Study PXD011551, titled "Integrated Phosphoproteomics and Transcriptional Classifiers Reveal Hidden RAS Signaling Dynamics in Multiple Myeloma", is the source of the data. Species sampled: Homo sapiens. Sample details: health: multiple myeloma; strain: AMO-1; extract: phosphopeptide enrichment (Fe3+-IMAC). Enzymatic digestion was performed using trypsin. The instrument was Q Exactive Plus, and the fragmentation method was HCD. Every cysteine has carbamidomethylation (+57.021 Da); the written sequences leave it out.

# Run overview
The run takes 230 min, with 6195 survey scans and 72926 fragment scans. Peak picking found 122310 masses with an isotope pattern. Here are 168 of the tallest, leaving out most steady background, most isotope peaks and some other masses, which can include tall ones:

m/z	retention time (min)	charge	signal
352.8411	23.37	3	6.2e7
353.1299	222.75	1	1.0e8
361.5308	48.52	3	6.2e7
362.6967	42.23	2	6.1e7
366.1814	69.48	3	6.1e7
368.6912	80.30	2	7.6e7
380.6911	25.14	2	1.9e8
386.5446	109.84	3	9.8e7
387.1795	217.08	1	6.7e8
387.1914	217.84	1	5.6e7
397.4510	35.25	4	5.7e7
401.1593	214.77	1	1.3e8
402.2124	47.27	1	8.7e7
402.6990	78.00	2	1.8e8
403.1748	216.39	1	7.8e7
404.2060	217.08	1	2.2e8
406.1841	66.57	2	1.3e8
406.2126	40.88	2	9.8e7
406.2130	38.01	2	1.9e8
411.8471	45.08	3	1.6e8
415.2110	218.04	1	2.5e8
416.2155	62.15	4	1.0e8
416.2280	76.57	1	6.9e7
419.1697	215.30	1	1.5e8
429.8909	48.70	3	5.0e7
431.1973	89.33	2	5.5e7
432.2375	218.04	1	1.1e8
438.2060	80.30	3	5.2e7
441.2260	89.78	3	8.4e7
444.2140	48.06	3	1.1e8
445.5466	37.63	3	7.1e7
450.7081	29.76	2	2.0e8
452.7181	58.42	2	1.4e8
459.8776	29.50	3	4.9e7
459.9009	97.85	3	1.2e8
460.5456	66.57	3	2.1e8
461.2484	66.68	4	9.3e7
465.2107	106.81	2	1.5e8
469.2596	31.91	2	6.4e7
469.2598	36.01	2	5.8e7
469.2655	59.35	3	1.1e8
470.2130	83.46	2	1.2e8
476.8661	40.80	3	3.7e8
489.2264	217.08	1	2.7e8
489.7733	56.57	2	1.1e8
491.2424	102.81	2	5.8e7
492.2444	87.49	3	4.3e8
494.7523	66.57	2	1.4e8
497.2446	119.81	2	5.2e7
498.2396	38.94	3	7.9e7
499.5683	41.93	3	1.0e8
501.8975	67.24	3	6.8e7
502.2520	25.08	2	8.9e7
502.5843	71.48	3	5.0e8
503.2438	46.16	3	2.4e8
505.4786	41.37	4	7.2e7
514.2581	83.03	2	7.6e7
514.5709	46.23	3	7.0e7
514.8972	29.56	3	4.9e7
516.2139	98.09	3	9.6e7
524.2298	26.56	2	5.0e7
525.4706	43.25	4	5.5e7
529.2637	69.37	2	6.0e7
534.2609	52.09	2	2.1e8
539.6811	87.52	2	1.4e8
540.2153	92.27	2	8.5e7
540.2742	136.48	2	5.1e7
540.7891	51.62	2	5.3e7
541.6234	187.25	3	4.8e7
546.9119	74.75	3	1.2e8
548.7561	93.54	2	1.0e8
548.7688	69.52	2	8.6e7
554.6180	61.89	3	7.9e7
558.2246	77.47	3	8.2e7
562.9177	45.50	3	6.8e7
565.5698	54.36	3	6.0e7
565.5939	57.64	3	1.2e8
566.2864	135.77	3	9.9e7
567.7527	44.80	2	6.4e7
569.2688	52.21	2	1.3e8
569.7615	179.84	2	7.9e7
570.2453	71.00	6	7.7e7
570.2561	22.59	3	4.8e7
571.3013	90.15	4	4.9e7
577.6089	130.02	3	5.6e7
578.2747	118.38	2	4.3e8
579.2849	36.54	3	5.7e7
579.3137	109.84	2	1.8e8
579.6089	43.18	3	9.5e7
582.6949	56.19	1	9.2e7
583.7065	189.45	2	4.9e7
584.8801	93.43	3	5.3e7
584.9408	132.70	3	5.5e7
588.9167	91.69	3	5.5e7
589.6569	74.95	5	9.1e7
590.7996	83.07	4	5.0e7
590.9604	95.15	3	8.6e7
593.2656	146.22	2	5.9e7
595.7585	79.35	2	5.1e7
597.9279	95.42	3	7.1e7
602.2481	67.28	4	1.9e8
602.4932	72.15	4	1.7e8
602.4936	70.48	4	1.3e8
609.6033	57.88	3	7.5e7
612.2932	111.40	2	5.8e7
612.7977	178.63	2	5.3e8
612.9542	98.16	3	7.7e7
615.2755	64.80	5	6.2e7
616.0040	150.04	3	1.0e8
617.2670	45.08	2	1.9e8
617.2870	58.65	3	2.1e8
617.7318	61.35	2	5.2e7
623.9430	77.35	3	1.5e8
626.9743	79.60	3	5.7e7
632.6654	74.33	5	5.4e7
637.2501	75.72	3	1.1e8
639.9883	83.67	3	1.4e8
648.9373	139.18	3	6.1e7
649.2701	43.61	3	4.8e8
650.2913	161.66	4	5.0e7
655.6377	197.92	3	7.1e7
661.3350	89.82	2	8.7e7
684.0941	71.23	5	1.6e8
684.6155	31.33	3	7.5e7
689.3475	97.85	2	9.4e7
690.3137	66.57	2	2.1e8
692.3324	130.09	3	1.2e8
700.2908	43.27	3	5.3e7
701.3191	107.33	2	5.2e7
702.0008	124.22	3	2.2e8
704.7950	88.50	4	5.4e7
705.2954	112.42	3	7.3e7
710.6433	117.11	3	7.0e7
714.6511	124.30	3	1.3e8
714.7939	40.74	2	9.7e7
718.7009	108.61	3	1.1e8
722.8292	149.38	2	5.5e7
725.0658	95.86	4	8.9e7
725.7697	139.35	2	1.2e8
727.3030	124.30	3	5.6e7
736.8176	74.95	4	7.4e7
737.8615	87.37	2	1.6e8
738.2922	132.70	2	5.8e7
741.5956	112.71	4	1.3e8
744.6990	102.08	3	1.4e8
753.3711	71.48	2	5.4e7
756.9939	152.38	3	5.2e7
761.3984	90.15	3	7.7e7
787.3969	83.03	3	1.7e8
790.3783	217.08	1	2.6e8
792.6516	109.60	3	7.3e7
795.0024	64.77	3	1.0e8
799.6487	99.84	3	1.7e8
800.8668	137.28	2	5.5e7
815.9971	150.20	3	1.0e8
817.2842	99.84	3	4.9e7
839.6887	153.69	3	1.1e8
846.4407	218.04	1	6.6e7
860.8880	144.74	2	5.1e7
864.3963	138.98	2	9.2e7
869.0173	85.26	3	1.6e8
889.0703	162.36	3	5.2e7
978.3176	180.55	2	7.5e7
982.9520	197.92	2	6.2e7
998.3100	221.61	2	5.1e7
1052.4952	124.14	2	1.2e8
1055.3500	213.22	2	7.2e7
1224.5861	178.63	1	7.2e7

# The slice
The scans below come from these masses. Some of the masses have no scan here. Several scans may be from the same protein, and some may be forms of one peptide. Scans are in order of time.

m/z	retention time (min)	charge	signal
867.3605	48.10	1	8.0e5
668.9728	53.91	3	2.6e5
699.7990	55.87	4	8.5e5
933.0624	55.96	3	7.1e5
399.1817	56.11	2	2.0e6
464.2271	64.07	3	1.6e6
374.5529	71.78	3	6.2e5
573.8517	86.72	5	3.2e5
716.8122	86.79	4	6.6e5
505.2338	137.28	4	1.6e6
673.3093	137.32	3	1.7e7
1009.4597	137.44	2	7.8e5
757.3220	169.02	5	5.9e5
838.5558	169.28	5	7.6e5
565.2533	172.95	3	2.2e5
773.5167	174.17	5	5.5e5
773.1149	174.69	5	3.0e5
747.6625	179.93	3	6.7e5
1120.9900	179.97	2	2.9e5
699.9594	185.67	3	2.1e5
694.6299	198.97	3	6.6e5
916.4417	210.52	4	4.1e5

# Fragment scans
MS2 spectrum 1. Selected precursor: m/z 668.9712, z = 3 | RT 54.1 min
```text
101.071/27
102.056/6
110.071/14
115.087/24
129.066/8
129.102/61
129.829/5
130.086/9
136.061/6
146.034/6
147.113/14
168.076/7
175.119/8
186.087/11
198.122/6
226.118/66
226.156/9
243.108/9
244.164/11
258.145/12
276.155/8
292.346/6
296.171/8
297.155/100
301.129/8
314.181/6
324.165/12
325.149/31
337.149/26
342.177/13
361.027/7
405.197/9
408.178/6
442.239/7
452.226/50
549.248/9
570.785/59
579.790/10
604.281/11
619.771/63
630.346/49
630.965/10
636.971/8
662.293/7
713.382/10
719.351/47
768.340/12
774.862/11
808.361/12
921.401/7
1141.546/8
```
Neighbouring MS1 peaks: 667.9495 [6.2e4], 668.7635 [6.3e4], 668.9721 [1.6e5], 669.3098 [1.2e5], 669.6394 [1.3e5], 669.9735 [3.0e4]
Candidate: QGGVQPQAGDGAQT[+79.9663]PKEEK [0.99]
What each peak is: a1 at 101.071; Imm-E at 102.056; y1-H2O at 129.102; y1-NH3 at 130.086; y1 at 147.113; b2-H2O at 168.076; b2 at 186.087; b3 at 243.108; y2-H2O at 258.145; y2 at 276.155; internal-PQA at 297.155; a4 at 314.181; b4-H2O at 324.165; b4-NH3 at 325.149; b4 at 342.177; y3 at 405.197; b5-H2O at 452.226; y5 at 630.346; y6-H3PO4 at 713.382; y14-H3PO4^2 at 719.351; y14^2 at 768.340; b10-NH3 at 921.401; y11-H3PO4 at 1141.546

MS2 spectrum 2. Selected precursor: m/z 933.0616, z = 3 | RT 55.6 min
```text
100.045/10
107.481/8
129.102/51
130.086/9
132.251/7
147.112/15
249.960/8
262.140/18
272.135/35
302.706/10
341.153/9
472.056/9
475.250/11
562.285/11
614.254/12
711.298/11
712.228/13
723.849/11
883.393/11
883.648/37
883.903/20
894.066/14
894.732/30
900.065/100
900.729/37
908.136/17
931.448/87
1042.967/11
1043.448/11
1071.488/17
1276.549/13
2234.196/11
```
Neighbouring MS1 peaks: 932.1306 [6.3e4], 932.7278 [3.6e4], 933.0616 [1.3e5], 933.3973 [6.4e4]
Candidate: RDS[+79.9663]SEGPPGSEGDGGGQSKPSNASGGVDK as its M+1 isotope [0.70]; RDSS[+79.9663]EGPPGSEGDGGGQSKPSNASGGVDK as its M+1 isotope [0.20]
What each peak is, taking the likeliest candidate: y1-H2O at 129.102; y1-NH3 at 130.086; y1 at 147.112; y2 at 262.140; b2 at 272.135; b3-H3PO4 at 341.153; y5 at 475.250; y6 at 562.285; b6-H3PO4 at 614.254; b7-H3PO4 at 711.298; b6 at 712.228; p-H3PO4^3 at 900.065; y10 at 931.448; y23^2 at 1042.967; y24^2 at 1071.488; b28-H3PO4^2 at 1276.549

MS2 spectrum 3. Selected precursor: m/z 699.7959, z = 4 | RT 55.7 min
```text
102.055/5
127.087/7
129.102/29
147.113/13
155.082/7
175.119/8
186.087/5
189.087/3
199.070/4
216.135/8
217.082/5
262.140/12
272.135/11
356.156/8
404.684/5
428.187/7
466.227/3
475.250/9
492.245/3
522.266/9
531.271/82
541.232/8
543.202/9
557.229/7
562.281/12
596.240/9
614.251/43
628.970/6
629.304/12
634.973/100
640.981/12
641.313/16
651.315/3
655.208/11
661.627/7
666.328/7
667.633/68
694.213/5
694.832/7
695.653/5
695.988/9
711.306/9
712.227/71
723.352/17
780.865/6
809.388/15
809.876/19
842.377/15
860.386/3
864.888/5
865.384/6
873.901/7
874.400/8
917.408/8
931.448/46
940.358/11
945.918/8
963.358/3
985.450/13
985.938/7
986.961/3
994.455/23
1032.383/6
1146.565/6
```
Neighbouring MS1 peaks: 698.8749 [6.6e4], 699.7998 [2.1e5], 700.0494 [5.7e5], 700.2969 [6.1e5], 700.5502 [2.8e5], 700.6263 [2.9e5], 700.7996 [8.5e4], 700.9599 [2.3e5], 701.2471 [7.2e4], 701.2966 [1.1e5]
Candidate: RDS[+79.9663]SEGPPGSEGDGGGQSKPSNASGGVDK [0.60]; RDSS[+79.9663]EGPPGSEGDGGGQSKPSNASGGVDK [0.35]
What each peak is, taking the likeliest candidate: Imm-E at 102.055; internal-GP-CO at 127.087; y1-H2O at 129.102; y1 at 147.113; internal-GP at 155.082; internal-GQ at 186.087; internal-SE-CO at 189.087; internal-SE-H2O at 199.070; internal-SK at 216.135; internal-SE at 217.082; y2 at 262.140; b2 at 272.135; b7-H3PO4^2 at 356.156; b8-H3PO4^2 at 404.684; b4-H3PO4 at 428.187; y10^2 at 466.227; y5 at 475.250; b11-H3PO4^2 at 541.232; internal-PGSEGD at 543.202; b5-H3PO4 at 557.229; y6 at 562.281; b6-H3PO4 at 614.251; y13-NH3^2 at 629.304; b5 at 655.208; y14^2 at 666.328; b6-H2O at 694.213; y15^2 at 694.832; y23^3 at 695.653; y23^3 M+1 at 695.988; b7-H3PO4 at 711.306; b6 at 712.227; y16^2 at 723.352; y17^2 at 780.865; y18^2 at 809.388; y19-H2O^2 at 864.888; b9-H3PO4 at 865.384; y19^2 at 873.901; y19^2 M+1 at 874.400; y20^2 at 917.408; y10 at 931.448; y21^2 at 945.918; b9 at 963.358; y22-H2O^2 at 985.450; y22-NH3^2 at 985.938; y22^2 at 994.455; b10-H2O at 1032.383; y12 at 1146.565

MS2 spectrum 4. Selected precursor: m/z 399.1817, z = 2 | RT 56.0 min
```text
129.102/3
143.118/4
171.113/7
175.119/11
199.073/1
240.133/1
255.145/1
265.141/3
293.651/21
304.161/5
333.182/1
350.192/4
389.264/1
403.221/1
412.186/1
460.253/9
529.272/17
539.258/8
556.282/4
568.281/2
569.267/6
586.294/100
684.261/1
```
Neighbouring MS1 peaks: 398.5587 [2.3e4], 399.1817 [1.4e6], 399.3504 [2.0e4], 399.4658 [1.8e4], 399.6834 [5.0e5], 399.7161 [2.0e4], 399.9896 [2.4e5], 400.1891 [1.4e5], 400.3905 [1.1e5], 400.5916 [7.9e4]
Candidate: IGS[+79.9663]GVER [0.99]
What each peak is: a2 at 143.118; b2 at 171.113; y1 at 175.119; b3-H3PO4 at 240.133; y5-H3PO4^2 at 265.141; y6-H3PO4^2 at 293.651; y2 at 304.161; p-H3PO4^2 at 350.192; y4 at 460.253; y5-H3PO4 at 529.272; y6-H3PO4 at 586.294; y6 at 684.261

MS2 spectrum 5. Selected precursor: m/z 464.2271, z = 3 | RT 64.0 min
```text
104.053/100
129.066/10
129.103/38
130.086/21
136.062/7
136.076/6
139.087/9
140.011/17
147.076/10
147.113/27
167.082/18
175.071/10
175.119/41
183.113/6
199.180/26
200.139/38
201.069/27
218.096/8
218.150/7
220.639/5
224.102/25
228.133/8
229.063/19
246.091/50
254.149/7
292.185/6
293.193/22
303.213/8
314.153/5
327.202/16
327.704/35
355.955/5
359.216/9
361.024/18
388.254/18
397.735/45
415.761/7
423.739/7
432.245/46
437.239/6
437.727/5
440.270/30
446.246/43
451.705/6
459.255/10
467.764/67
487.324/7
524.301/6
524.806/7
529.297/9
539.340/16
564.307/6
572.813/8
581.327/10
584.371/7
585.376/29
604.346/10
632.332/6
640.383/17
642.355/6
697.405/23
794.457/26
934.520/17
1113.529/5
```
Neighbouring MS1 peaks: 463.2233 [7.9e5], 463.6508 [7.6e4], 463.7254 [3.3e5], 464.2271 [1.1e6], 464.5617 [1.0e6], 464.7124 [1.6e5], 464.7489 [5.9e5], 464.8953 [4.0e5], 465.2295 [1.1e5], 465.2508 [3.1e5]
Candidate: MNIAS[+79.9663]PGTVHKR [0.99]
What each peak is: Imm-M at 104.053; y1 at 175.119; internal-NI-CO at 200.139; a2 at 218.096; y3^2 at 220.639; internal-NI at 228.133; b2-NH3 at 229.063; b2 at 246.091; y2 at 303.213; y7^2 at 397.735; y8-H3PO4^2 at 432.245; y3 at 440.270; y9-H3PO4^2 at 467.764; y10-H3PO4^2 at 524.301; y10-H3PO4^2 M+1 at 524.806; y4 at 539.340; y11-H3PO4^2 at 581.327; y5 at 640.383; y6 at 697.405; y7 at 794.457; y9-H3PO4 at 934.520

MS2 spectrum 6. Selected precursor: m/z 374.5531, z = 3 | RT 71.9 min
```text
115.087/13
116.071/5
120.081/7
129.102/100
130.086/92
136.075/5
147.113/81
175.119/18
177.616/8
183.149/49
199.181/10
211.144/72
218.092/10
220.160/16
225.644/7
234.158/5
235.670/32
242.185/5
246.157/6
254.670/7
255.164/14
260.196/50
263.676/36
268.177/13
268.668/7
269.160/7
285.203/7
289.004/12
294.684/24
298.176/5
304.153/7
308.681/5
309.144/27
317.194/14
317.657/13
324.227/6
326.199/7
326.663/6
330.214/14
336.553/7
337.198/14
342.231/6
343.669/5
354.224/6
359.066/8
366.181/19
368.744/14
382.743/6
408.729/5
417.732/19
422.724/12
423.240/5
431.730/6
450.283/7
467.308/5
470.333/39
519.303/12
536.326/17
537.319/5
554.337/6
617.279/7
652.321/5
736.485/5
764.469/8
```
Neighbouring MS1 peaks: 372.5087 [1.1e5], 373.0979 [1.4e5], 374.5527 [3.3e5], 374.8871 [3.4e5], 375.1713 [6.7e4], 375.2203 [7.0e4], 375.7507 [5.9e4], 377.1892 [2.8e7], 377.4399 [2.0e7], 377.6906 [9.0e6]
Candidate: KRS[+79.9663]LSPLIK [0.90]; KRSLS[+79.9663]PLIK [0.10]
What each peak is, taking the likeliest candidate: y1-H2O at 129.102; y1-NH3 at 130.086; y1 at 147.113; b3-H3PO4^2 at 177.616; internal-PL-CO at 183.149; internal-PL at 211.144; b3-NH3^2 at 218.092; b4-H3PO4^2 at 234.158; y4^2 at 235.670; y2-H2O at 242.185; y2 at 260.196; b2-NH3 at 268.177; b2 at 285.203; internal-LSP at 298.176; b5-H2O^2 at 317.657; internal-PLI at 324.227; b6-H3PO4^2 at 326.199; b5^2 at 326.663; b3-H3PO4 at 354.224; b6-H2O^2 at 366.181; b7-H3PO4^2 at 382.743; b7-H2O^2 at 422.724; b7^2 at 431.730; b4-H3PO4 at 467.308; y4 at 470.333; b5-H3PO4 at 554.337; b5 at 652.321

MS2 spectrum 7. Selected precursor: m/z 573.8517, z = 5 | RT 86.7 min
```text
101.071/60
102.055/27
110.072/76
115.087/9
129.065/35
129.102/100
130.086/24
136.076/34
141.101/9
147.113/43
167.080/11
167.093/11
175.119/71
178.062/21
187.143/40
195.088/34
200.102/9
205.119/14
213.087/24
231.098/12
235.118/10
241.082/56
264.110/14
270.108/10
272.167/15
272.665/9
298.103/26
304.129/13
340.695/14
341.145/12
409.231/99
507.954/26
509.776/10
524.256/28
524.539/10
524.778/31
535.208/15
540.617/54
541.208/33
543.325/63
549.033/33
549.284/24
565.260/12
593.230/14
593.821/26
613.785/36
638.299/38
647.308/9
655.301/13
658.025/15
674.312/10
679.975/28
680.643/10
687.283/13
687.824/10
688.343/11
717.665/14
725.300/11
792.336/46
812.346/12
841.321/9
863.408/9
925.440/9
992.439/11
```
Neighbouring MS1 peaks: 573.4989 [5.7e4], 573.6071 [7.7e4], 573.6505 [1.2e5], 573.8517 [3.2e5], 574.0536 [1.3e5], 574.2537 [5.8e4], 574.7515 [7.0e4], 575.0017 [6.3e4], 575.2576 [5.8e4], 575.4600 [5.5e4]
Candidate: EEGAQTLEEDRAQT[+79.9663]PHEDGGPQPHR as its M+1 isotope [0.75]; EEGAQT[+79.9663]LEEDRAQTPHEDGGPQPHR as its M+1 isotope [0.10]
What each peak is, taking the likeliest candidate: Imm-Q at 101.071; a1 at 102.055; Imm-H at 110.072; y1 at 175.119; y3^2 at 205.119; a2 at 231.098; b2-H2O at 241.082; b3-H2O at 298.103; y3 at 409.231; y10^2 at 565.260; internal-PHEDGG at 593.230; y11^2 at 613.785; y12-H3PO4^2 at 655.301; b19^3 at 725.300; y8 at 863.408; y9 at 992.439

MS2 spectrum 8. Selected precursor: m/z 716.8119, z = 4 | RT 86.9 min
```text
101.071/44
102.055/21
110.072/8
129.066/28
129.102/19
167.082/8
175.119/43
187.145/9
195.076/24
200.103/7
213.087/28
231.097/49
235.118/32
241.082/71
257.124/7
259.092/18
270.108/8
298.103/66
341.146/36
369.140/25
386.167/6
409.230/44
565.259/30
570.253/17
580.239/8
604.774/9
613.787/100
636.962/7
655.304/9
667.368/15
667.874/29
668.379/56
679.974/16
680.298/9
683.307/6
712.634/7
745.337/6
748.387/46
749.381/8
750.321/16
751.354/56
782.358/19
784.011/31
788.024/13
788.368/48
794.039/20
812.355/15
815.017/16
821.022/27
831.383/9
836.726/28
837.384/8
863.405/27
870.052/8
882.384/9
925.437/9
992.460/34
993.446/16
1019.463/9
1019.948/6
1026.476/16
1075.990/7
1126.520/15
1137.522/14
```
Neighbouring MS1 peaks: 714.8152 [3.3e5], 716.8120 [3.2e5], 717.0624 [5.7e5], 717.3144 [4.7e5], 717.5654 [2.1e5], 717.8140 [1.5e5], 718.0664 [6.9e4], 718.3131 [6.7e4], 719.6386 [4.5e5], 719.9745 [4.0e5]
Candidate: EEGAQTLEEDRAQT[+79.9663]PHEDGGPQPHR [0.98]
What each peak is: Imm-Q at 101.071; a1 at 102.055; Imm-H at 110.072; internal-GA at 129.066; y1 at 175.119; internal-AQ at 200.103; a2 at 231.097; internal-PH at 235.118; b2-H2O at 241.082; internal-GAQ at 257.124; b2 at 259.092; b3-H2O at 298.103; b4-H2O at 369.140; internal-EGAQ at 386.167; y3 at 409.230; y10^2 at 565.259; y11^2 at 613.787; y12-H3PO4^2 at 655.304; y18^3 at 712.634; y7 at 748.387; y19^3 at 750.321; y20^3 at 784.011; y8 at 863.405; y9 at 992.460; y18-H3PO4^2 at 1019.463; y20-H3PO4^2 at 1126.520

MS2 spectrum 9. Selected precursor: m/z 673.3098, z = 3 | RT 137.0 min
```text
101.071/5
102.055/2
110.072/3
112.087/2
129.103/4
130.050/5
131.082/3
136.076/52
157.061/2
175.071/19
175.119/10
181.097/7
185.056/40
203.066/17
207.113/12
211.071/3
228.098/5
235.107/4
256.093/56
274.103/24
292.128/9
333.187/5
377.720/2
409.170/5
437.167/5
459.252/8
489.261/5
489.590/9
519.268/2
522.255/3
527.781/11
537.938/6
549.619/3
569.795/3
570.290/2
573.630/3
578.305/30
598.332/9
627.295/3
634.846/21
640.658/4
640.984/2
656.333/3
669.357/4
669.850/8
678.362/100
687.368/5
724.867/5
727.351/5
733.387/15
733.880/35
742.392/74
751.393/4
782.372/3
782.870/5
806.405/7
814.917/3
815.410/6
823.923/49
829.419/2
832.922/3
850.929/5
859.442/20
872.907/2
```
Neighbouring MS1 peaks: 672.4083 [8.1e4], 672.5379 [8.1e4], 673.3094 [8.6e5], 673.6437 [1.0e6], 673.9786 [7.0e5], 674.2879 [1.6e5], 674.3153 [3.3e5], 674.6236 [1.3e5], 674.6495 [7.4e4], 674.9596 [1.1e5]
Candidate: DSAYQSITHYRPVS[+79.9663]ASR [0.95]
What each peak is: Imm-Q at 101.071; Imm-H at 110.072; Imm-R-NH3 at 112.087; Imm-Y at 136.076; a2 at 175.071; y1 at 175.119; b2-H2O at 185.056; b2 at 203.066; internal-AY-CO at 207.113; internal-AY at 235.107; b3-H2O at 256.093; b3 at 274.103; internal-YQ at 292.128; y3 at 333.187; y7-H3PO4^2 at 377.720; a4 at 409.170; b4 at 437.167; y8-H3PO4^2 at 459.252; y9-H3PO4^2 at 527.781; y10-H3PO4^2 at 578.305; y6-H3PO4 at 598.332; y10^2 at 627.295; y11-H3PO4^2 at 634.846; y12-H3PO4^2 at 678.362; y12^2 at 727.351; y13-H3PO4^2 at 742.392; y13-H2O^2 at 782.372; y13-NH3^2 at 782.870; y14-H3PO4^2 at 823.923; y15-H3PO4^2 at 859.442; y14^2 at 872.907

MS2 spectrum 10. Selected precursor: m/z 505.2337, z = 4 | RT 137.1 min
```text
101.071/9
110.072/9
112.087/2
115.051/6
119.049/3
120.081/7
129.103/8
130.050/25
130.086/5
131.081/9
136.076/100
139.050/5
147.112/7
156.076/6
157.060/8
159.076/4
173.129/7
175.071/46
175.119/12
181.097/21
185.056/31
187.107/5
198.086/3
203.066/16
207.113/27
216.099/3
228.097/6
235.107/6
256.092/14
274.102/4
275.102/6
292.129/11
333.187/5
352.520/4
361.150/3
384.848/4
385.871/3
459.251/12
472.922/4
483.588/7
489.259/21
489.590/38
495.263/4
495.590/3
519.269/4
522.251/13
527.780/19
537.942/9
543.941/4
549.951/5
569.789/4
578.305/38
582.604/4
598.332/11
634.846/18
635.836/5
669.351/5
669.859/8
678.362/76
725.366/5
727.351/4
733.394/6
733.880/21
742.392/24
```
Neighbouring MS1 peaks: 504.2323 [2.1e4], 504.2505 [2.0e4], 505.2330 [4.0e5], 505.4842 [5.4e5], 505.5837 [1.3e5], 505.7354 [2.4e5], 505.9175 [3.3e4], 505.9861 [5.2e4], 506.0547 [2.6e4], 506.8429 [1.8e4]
Same neutral mass as scan 9, at another charge and at about the same time. The peaks in common include that scan's b2, b3, y1, y3 and y12^2.
Candidate: DSAYQSITHYRPVS[+79.9663]ASR [0.95]; DSAYQSITHYRPVSAS[+79.9663]R [0.05]
What each peak is, taking the likeliest candidate: Imm-Q at 101.071; Imm-H at 110.072; Imm-R-NH3 at 112.087; internal-SA-CO at 131.081; Imm-Y at 136.076; internal-SA at 159.076; a2 at 175.071; y1 at 175.119; b2-H2O at 185.056; internal-QS-H2O at 198.086; b2 at 203.066; internal-AY-CO at 207.113; internal-QS at 216.099; internal-AY at 235.107; b3-H2O at 256.092; b3 at 274.102; internal-YQ at 292.129; y3 at 333.187; y9^3 at 384.848; y8-H3PO4^2 at 459.251; y9-H3PO4^2 at 527.780; y10-H3PO4^2 at 578.305; y6-H3PO4 at 598.332; y11-H3PO4^2 at 634.846; y12-H3PO4^2 at 678.362; y12^2 at 727.351; y13-H3PO4^2 at 742.392

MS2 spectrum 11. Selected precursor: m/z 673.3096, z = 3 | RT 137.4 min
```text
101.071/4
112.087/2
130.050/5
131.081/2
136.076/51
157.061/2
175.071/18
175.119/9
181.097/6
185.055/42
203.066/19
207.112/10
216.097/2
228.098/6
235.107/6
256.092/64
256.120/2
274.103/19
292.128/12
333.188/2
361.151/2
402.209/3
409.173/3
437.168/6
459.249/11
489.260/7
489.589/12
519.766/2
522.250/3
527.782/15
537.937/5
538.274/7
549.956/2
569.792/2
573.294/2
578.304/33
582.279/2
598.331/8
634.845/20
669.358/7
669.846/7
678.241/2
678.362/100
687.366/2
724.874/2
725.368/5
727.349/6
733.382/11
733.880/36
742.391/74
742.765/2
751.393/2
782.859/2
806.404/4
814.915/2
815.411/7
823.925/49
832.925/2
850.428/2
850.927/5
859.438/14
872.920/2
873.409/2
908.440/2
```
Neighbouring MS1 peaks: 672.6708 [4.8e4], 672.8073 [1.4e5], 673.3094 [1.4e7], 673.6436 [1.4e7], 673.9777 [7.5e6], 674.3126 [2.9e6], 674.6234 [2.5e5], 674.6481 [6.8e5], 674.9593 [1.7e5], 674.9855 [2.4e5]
Same precursor as scan 9 and at about the same time. The peaks in common include that scan's b2, b3, b4, y1, y3, y12^2 and y14^2.
Candidate: DSAYQSITHYRPVS[+79.9663]ASR [0.90]; DSAYQSITHYRPVSAS[+79.9663]R [0.05]
What each peak is, taking the likeliest candidate: Imm-Q at 101.071; Imm-R-NH3 at 112.087; Imm-Y at 136.076; a2 at 175.071; y1 at 175.119; b2-H2O at 185.055; b2 at 203.066; internal-AY-CO at 207.112; internal-QS at 216.097; internal-AY at 235.107; b3-H2O at 256.092; b3 at 274.103; internal-YQ at 292.128; y3 at 333.188; y4-H3PO4 at 402.209; a4 at 409.173; b4 at 437.168; y8-H3PO4^2 at 459.249; y9-H3PO4^2 at 527.782; y10-H3PO4^2 at 578.304; y14^3 at 582.279; y6-H3PO4 at 598.331; y11-H3PO4^2 at 634.845; y12-H3PO4^2 at 678.362; y12^2 at 727.349; y13-H3PO4^2 at 742.391; y13-NH3^2 at 782.859; y14-H3PO4^2 at 823.925; y15-H3PO4^2 at 859.438; y14^2 at 872.920; b16-H3PO4^2 at 873.409; y15^2 at 908.440

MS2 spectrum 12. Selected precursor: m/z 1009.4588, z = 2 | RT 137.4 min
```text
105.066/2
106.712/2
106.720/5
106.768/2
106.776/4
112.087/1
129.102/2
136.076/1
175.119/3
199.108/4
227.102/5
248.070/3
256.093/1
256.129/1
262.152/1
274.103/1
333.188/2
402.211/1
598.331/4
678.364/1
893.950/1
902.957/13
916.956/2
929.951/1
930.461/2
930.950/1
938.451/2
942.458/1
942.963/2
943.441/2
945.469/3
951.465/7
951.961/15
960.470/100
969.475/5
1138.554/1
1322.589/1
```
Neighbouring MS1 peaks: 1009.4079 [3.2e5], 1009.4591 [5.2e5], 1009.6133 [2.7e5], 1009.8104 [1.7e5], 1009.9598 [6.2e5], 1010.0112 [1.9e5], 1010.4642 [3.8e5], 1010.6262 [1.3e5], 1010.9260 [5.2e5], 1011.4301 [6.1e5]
Same neutral mass as scan 10, at another charge and at about the same time. Recurring here: scan 10's b3, y1 and y3.
Candidate: DSAYQSITHYRPVS[+79.9663]ASR [0.95]
What each peak is: Imm-R-NH3 at 112.087; Imm-Y at 136.076; y1 at 175.119; b3-H2O at 256.093; y2 at 262.152; b3 at 274.103; y3 at 333.188; y4-H3PO4 at 402.211; y6-H3PO4 at 598.331; y12-H3PO4^2 at 678.364; y16-H3PO4^2 at 902.957; y16-NH3^2 at 943.441; p-H3PO4^2 at 960.470

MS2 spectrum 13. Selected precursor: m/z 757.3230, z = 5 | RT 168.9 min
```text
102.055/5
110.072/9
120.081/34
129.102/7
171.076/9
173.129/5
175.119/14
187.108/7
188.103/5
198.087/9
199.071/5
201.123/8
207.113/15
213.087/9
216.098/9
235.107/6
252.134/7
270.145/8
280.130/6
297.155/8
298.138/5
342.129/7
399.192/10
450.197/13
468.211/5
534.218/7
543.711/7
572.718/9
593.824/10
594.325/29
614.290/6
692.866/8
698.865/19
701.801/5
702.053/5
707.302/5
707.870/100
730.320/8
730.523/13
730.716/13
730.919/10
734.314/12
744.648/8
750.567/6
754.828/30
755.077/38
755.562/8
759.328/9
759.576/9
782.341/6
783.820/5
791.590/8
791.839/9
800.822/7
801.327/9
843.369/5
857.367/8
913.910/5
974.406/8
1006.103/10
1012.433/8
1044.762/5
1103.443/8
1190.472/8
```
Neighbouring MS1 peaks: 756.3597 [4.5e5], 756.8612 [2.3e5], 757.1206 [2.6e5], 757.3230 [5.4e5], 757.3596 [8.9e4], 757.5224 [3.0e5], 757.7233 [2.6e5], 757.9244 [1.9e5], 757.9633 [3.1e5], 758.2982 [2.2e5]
Candidate: QSVTSFPDADAFHHQVHDDDLLSSS[+79.9663]EEECKDR as its M+1 isotope [0.15]; QSVTSFPDADAFHHQVHDDDLLS[+79.9663]SSEEECKDR as its M+1 isotope [0.15]; QSVTSFPDADAFHHQVHDDDLLSS[+79.9663]SEEECKDR as its M+1 isotope [0.15]; QSVTS[+79.9663]FPDADAFHHQVHDDDLLSSSEEECKDR as its M+1 isotope [0.10]
What each peak is, taking the likeliest candidate: Imm-E at 102.055; Imm-H at 110.072; Imm-F at 120.081; y1 at 175.119; a2 at 188.103; b2-H2O at 198.087; b2-NH3 at 199.071; b2 at 216.098; b3-H2O at 297.155; b3-NH3 at 298.138; b4-NH3 at 399.192; y5 at 707.302; y26^3 at 1044.762

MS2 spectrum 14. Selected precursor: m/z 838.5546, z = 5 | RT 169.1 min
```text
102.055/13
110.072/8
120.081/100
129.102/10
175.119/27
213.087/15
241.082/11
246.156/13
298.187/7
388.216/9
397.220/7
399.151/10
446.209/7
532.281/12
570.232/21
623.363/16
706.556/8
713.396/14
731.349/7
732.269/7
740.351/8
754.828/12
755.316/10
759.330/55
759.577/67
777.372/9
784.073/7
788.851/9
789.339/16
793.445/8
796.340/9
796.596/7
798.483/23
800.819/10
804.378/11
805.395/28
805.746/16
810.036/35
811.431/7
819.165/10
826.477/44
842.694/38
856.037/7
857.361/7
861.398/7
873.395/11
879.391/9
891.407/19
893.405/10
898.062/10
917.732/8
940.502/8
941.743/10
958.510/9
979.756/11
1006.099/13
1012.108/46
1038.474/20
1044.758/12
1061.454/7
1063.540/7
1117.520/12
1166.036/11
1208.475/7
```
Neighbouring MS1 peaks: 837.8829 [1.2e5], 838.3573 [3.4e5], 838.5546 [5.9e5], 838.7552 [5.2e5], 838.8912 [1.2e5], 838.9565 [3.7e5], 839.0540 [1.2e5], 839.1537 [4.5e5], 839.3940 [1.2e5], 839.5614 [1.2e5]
Candidate: AVRQS[+79.9663]VTSFPDADAFHHQVHDDDLLS[+79.9663]SSEEECKDR as its M+1 isotope [0.20]; AVRQS[+79.9663]VT[+79.9663]SFPDADAFHHQVHDDDLLSSSEEECKDR as its M+1 isotope [0.15]; AVRQS[+79.9663]VTS[+79.9663]FPDADAFHHQVHDDDLLSSSEEECKDR as its M+1 isotope [0.10]
What each peak is, taking the likeliest candidate: Imm-E at 102.055; Imm-H at 110.072; Imm-F at 120.081; y1 at 175.119; internal-PDAD at 399.151; b8-H2O^2 at 446.209; y9^2 at 570.232; b6-H3PO4 at 623.363; b14-NH3^2 at 754.828; b7-H2O at 804.378; b8-H3PO4 at 811.431; b8-H2O at 891.407; b9-H3PO4 at 958.510; b9-H2O at 1038.474; y26^3 at 1044.758; y10-H3PO4 at 1208.475

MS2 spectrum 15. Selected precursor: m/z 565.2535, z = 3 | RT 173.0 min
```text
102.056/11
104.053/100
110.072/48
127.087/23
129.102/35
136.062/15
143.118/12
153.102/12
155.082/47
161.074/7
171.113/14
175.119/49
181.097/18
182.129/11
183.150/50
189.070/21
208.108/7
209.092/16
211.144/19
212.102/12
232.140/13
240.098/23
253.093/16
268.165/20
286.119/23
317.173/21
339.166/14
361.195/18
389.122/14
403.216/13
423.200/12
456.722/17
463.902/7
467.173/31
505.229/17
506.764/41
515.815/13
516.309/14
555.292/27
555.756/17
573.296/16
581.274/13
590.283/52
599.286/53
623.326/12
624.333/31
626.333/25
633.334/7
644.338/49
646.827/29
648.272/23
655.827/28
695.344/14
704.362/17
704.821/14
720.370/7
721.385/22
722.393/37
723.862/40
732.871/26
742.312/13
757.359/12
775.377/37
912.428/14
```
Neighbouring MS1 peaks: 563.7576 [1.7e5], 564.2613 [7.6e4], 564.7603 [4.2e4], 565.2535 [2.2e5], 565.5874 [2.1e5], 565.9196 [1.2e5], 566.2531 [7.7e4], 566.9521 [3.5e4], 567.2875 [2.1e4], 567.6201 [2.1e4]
Candidate: MGPLGLDHMASS[+79.9663]IER [0.70]; MGPLGLDHMAS[+79.9663]SIER [0.25]
What each peak is, taking the likeliest candidate: Imm-E at 102.056; Imm-M at 104.053; Imm-H at 110.072; a2 at 161.074; y1 at 175.119; b2 at 189.070; internal-GPL at 268.165; b3 at 286.119; internal-GLDH at 423.200; y8-H3PO4^2 at 456.722; b11^2 at 555.756; y5-H3PO4 at 573.296; y11-H3PO4^2 at 599.286; internal-PLGLDH at 633.334; y6-H3PO4 at 644.338; y11^2 at 648.272; y12-H3PO4^2 at 655.827; y13-H3PO4^2 at 704.362; y12^2 at 704.821; y14-H3PO4^2 at 732.871; y6 at 742.312; y7-H3PO4 at 775.377; y8-H3PO4 at 912.428

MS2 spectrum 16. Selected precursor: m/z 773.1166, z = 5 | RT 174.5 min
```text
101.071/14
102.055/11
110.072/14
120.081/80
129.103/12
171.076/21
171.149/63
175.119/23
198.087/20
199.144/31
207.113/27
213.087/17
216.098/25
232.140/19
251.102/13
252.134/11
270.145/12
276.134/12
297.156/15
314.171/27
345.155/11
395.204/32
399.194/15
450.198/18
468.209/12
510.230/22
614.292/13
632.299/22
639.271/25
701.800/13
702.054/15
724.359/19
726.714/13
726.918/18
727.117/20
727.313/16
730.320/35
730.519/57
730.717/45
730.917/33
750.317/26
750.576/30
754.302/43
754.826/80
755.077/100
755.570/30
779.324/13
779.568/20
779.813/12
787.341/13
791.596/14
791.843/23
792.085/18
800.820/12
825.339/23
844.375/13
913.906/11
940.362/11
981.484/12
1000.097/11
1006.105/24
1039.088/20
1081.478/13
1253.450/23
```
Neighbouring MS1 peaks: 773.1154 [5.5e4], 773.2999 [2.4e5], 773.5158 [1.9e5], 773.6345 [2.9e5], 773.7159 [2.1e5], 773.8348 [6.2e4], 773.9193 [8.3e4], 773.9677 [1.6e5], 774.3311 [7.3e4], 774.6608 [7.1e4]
Candidate: QSVTS[+79.9663]FPDADAFHHQVHDDDLLS[+79.9663]SSEEECKDR [0.10]; QSVTS[+79.9663]FPDADAFHHQVHDDDLLSS[+79.9663]SEEECKDR [0.05]; QSVTS[+79.9663]FPDADAFHHQVHDDDLLSSS[+79.9663]EEECKDR [0.05]; QSVTSFPDADAFHHQVHDDDLLS[+79.9663]SS[+79.9663]EEECKDR [0.05]
What each peak is, taking the likeliest candidate: a1 at 101.071; Imm-E at 102.055; Imm-H at 110.072; Imm-F at 120.081; y1 at 175.119; b2-H2O at 198.087; b2 at 216.098; b3-H2O at 297.156; y5-H2O^2 at 345.155; b4-NH3 at 399.194; b6-H3PO4 at 632.299; b8-H3PO4 at 844.375

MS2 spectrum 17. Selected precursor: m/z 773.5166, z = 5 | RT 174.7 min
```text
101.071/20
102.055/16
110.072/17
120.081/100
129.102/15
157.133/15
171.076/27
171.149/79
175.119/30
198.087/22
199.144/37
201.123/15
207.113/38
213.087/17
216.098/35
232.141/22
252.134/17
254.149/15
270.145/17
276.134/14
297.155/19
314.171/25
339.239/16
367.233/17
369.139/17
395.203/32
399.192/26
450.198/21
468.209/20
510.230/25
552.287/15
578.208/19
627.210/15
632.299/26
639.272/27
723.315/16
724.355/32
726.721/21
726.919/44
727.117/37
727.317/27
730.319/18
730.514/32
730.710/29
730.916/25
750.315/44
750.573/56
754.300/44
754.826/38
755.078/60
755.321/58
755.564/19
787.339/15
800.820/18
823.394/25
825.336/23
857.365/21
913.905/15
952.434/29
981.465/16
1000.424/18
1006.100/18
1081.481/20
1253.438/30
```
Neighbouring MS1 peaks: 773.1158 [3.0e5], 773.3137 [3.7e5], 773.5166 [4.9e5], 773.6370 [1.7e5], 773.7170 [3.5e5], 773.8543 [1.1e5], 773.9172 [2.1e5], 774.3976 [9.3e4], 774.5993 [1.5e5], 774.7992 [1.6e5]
Candidate: QSVTS[+79.9663]FPDADAFHHQVHDDDLLS[+79.9663]SSEEECKDR as its M+2 isotope [0.10]; QSVTSFPDADAFHHQVHDDDLLS[+79.9663]SS[+79.9663]EEECKDR as its M+2 isotope [0.05]; QSVTSFPDADAFHHQVHDDDLLS[+79.9663]S[+79.9663]SEEECKDR as its M+2 isotope [0.05]; QSVTS[+79.9663]FPDADAFHHQVHDDDLLSS[+79.9663]SEEECKDR as its M+2 isotope [0.05]
What each peak is, taking the likeliest candidate: a1 at 101.071; Imm-E at 102.055; Imm-H at 110.072; Imm-F at 120.081; y1 at 175.119; b2-H2O at 198.087; b2 at 216.098; b3-H2O at 297.155; b4-NH3 at 399.192; b6-H3PO4 at 632.299

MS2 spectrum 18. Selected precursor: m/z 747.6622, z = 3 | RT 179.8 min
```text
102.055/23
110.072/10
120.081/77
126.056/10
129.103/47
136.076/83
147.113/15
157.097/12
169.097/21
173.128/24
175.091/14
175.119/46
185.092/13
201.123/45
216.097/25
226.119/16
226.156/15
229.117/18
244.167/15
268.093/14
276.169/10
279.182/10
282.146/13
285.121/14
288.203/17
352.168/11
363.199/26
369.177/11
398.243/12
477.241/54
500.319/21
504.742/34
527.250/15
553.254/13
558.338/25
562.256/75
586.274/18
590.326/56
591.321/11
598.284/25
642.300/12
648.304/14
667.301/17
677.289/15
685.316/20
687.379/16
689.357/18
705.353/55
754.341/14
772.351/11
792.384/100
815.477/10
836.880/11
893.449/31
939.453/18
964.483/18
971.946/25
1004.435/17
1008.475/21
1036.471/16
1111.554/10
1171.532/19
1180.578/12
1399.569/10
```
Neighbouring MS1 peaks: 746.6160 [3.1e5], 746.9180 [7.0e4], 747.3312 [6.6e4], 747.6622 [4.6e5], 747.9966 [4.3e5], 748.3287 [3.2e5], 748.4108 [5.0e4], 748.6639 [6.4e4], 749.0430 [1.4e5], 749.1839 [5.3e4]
Candidate: LSPPSSSAASSYS[+79.9663]FSDLNSTR [0.99]
What each peak is: Imm-F at 120.081; Imm-Y at 136.076; internal-SP-CO at 157.097; a2 at 173.128; y1 at 175.119; internal-SP at 185.092; b2 at 201.123; internal-DL at 229.117; y2 at 276.169; internal-SPP at 282.146; y3 at 363.199; internal-SPPS at 369.177; y4 at 477.241; y9-H3PO4^2 at 504.742; y10-H3PO4^2 at 586.274; y5 at 590.326; y6 at 705.353; y7 at 792.384; y8 at 939.453; y19-H3PO4^2 at 971.946; y9-H3PO4 at 1008.475; y10-H3PO4 at 1171.532

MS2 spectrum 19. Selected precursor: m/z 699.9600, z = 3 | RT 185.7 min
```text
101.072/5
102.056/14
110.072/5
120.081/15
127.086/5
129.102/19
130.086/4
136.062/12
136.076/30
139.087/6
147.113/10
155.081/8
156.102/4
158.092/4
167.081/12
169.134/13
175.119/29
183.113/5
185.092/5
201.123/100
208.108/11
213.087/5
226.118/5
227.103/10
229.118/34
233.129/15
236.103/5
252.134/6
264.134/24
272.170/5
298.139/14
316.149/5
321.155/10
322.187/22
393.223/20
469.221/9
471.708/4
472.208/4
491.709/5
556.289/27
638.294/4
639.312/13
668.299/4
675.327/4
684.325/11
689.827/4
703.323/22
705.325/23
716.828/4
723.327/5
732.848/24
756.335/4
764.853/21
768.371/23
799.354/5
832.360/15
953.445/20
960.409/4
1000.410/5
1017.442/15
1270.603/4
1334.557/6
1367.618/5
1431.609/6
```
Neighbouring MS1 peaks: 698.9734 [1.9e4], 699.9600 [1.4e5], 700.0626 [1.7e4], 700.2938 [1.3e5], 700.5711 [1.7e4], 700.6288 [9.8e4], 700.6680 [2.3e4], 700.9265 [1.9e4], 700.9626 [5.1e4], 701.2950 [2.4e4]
Candidate: DLSSS[+79.9663]PPGPYGQEM[+15.9949]YAFR [0.95]
What each peak is: Imm-Q at 101.072; Imm-E at 102.056; Imm-F at 120.081; internal-PG-CO at 127.086; Imm-Y at 136.076; internal-PG at 155.081; y1-NH3 at 158.092; y1 at 175.119; a2 at 201.123; b2 at 229.118; internal-PPG at 252.134; b3-H2O at 298.139; b3 at 316.149; y2 at 322.187; y3 at 393.223; y7-H2O^2 at 471.708; b5-H3PO4 at 472.208; y4 at 556.289; y5 at 703.323; b8-H3PO4 at 723.327; y13-CH4SO^2 at 732.848; y13-NH3^2 at 756.335; y13^2 at 764.853; y14-H3PO4^2 at 799.354; y6 at 832.360; y8-CH4SO at 953.445; y7 at 960.409; y8-NH3 at 1000.410; y8 at 1017.442; y11 at 1334.557; y12 at 1431.609

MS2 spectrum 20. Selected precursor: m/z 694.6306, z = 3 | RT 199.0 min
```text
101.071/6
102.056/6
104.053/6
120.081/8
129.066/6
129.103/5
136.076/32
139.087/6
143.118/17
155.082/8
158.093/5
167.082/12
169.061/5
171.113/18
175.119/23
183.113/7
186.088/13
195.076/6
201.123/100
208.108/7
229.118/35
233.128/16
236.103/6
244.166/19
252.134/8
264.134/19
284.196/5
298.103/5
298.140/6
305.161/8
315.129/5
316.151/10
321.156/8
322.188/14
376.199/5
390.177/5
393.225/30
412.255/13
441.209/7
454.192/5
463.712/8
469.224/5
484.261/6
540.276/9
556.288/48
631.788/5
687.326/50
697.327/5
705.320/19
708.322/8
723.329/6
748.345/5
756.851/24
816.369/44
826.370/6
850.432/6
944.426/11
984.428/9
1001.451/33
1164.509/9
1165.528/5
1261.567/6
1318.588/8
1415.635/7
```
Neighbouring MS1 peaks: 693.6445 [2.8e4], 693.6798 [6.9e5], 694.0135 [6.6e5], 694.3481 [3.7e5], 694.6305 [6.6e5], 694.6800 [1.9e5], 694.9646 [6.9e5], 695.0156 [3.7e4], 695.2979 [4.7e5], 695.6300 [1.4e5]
Against scan 19, this peptide measures about 15.99 Da lighter. The peaks in common include scan 19's b2, b3, y1, y2, y3 and y4. Moved by the same mass: scan 19's y5 to 687.326, y6 to 816.369, y7 to 944.426, y8 to 1001.451, y11 to 1318.588.
Candidate: DLSSS[+79.9663]PPGPYGQEMYAFR [0.75]; DLSS[+79.9663]SPPGPYGQEMYAFR [0.20]; DLS[+79.9663]SSPPGPYGQEMYAFR [0.05]
What each peak is, taking the likeliest candidate: Imm-Q at 101.071; Imm-E at 102.056; Imm-M at 104.053; Imm-F at 120.081; Imm-Y at 136.076; internal-PG at 155.082; y1-NH3 at 158.093; y1 at 175.119; internal-GQ at 186.088; a2 at 201.123; b2 at 229.118; internal-PPG at 252.134; b3-H2O at 298.140; y2-NH3 at 305.161; internal-GQE at 315.129; b3 at 316.151; y2 at 322.188; y3-NH3 at 376.199; y3 at 393.225; y7-H2O^2 at 463.712; y4 at 556.288; y5 at 687.326; y12^2 at 708.322; b8-H3PO4 at 723.329; y13^2 at 756.851; y6 at 816.369; y7 at 944.426; y8-NH3 at 984.428; y8 at 1001.451; y9 at 1164.509; y10 at 1261.567; y11 at 1318.588; y12 at 1415.635

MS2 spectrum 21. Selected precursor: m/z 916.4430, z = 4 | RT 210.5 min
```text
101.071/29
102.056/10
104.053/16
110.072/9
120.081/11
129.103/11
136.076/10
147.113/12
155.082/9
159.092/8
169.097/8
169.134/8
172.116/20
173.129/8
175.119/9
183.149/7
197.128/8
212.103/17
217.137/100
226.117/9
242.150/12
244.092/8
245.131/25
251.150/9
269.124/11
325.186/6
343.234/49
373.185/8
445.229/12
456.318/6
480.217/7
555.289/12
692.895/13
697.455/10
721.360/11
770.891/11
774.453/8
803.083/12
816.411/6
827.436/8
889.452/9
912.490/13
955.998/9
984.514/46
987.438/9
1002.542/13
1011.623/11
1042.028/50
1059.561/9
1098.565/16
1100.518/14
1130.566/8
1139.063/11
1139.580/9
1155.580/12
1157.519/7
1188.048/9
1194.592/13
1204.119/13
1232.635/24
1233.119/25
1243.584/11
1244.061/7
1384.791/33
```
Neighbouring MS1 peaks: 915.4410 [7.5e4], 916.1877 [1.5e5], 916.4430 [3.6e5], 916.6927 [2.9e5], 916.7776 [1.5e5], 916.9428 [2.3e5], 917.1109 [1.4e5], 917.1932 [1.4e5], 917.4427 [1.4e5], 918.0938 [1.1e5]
Candidate: S[+79.9663]ISREPS[+79.9663]PALGPNLDGSGLLPRPIFYCSFPTR as its M+1 isotope [0.65]; SIS[+79.9663]REPS[+79.9663]PALGPNLDGSGLLPRPIFYCSFPTR as its M+1 isotope [0.25]
What each peak is, taking the likeliest candidate: Imm-E at 102.056; Imm-F at 120.081; Imm-Y at 136.076; y1 at 175.119; internal-ALG at 242.150; internal-GPN at 269.124; internal-PNL at 325.186; internal-SRE at 373.185; b5-H3PO4 at 555.289; y12^2 at 770.891; y21^3 at 803.083; y13^2 at 827.436; y15^2 at 912.490; y16^2 at 955.998; y17^2 at 984.514; b9-H3PO4 at 987.438; y18^2 at 1042.028; y19^2 at 1098.565; b10-H3PO4 at 1100.518; b22-H3PO4^2 at 1139.063; y20^2 at 1155.580; b11-H3PO4 at 1157.519; b22^2 at 1188.048; y21^2 at 1204.119; y22^2 at 1232.635

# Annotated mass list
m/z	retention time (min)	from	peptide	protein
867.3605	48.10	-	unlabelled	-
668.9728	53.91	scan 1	QGGVQPQAGDGAQT[+79.9663]PKEEK	TRIM56
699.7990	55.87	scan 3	RDS[+79.9663]SEGPPGSEGDGGGQSKPSNASGGVDK (site uncertain)	SNRK
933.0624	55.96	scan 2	RDS[+79.9663]SEGPPGSEGDGGGQSKPSNASGGVDK as its M+1 isotope (site uncertain)	SNRK
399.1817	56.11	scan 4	IGS[+79.9663]GVER	HNRNPM
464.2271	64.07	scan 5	MNIAS[+79.9663]PGTVHKR	SNRK
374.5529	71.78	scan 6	KRS[+79.9663]LSPLIK (site uncertain)	HAUS6
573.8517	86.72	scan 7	EEGAQTLEEDRAQT[+79.9663]PHEDGGPQPHR as its M+1 isotope (site uncertain)	TRIM56
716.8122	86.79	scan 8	EEGAQTLEEDRAQT[+79.9663]PHEDGGPQPHR	TRIM56
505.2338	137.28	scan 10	DSAYQSITHYRPVS[+79.9663]ASR (site uncertain)	EMD
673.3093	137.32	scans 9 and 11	DSAYQSITHYRPVS[+79.9663]ASR	EMD
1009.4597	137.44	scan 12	DSAYQSITHYRPVS[+79.9663]ASR	EMD
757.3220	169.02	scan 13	QSVTSFPDADAFHHQVHDDDLLSSS[+79.9663]EEECKDR as its M+1 isotope (only a guess)	EMD, if the peptide is right
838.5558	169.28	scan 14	AVRQS[+79.9663]VTSFPDADAFHHQVHDDDLLS[+79.9663]SSEEECKDR as its M+1 isotope (only a guess)	EMD, if the peptide is right
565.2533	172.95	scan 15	MGPLGLDHMASS[+79.9663]IER (site uncertain)	HNRNPM
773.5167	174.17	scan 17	QSVTS[+79.9663]FPDADAFHHQVHDDDLLS[+79.9663]SSEEECKDR as its M+2 isotope (only a guess)	EMD, if the peptide is right
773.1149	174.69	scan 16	QSVTS[+79.9663]FPDADAFHHQVHDDDLLS[+79.9663]SSEEECKDR (only a guess)	EMD, if the peptide is right
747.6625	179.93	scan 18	LSPPSSSAASSYS[+79.9663]FSDLNSTR	EMD
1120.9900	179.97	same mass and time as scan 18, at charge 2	LSPPSSSAASSYS[+79.9663]FSDLNSTR	EMD
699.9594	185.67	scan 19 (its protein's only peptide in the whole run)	DLSSS[+79.9663]PPGPYGQEM[+15.9949]YAFR	PRKAB2 (rests on one peptide)
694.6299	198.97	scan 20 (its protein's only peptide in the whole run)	DLSSS[+79.9663]PPGPYGQEMYAFR (site uncertain)	PRKAB2 (rests on one peptide)
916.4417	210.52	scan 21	S[+79.9663]ISREPS[+79.9663]PALGPNLDGSGLLPRPIFYCSFPTR as its M+1 isotope (site uncertain)	TRIM56

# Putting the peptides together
- Scans 1, 7, 8 and 21: 3 peptides of E3 ubiquitin-protein ligase TRIM56 (TRIM56, Q9BRZ2). These scans cover residues 405-423, 429-453 and 469-500 of its 755 residues.
- Scans 2, 3 and 5: 2 peptides of SNF-related serine/threonine-protein kinase (SNRK, Q9NRH2). These scans cover residues 514-525 and 567-595 of its 765 residues.
- Scans 4 and 15: 2 peptides of Heterogeneous nuclear ribonucleoprotein M (HNRNPM, P52272). These scans cover residues 457-471 and 479-485 of its 730 residues.
- Scans 9, 10, 11, 12 and 18: 2 peptides of Emerin (EMD, P50402). These scans cover residues 48-68 and 158-174 of its 254 residues. Scans 13, 14, 16 and 17 may belong here too.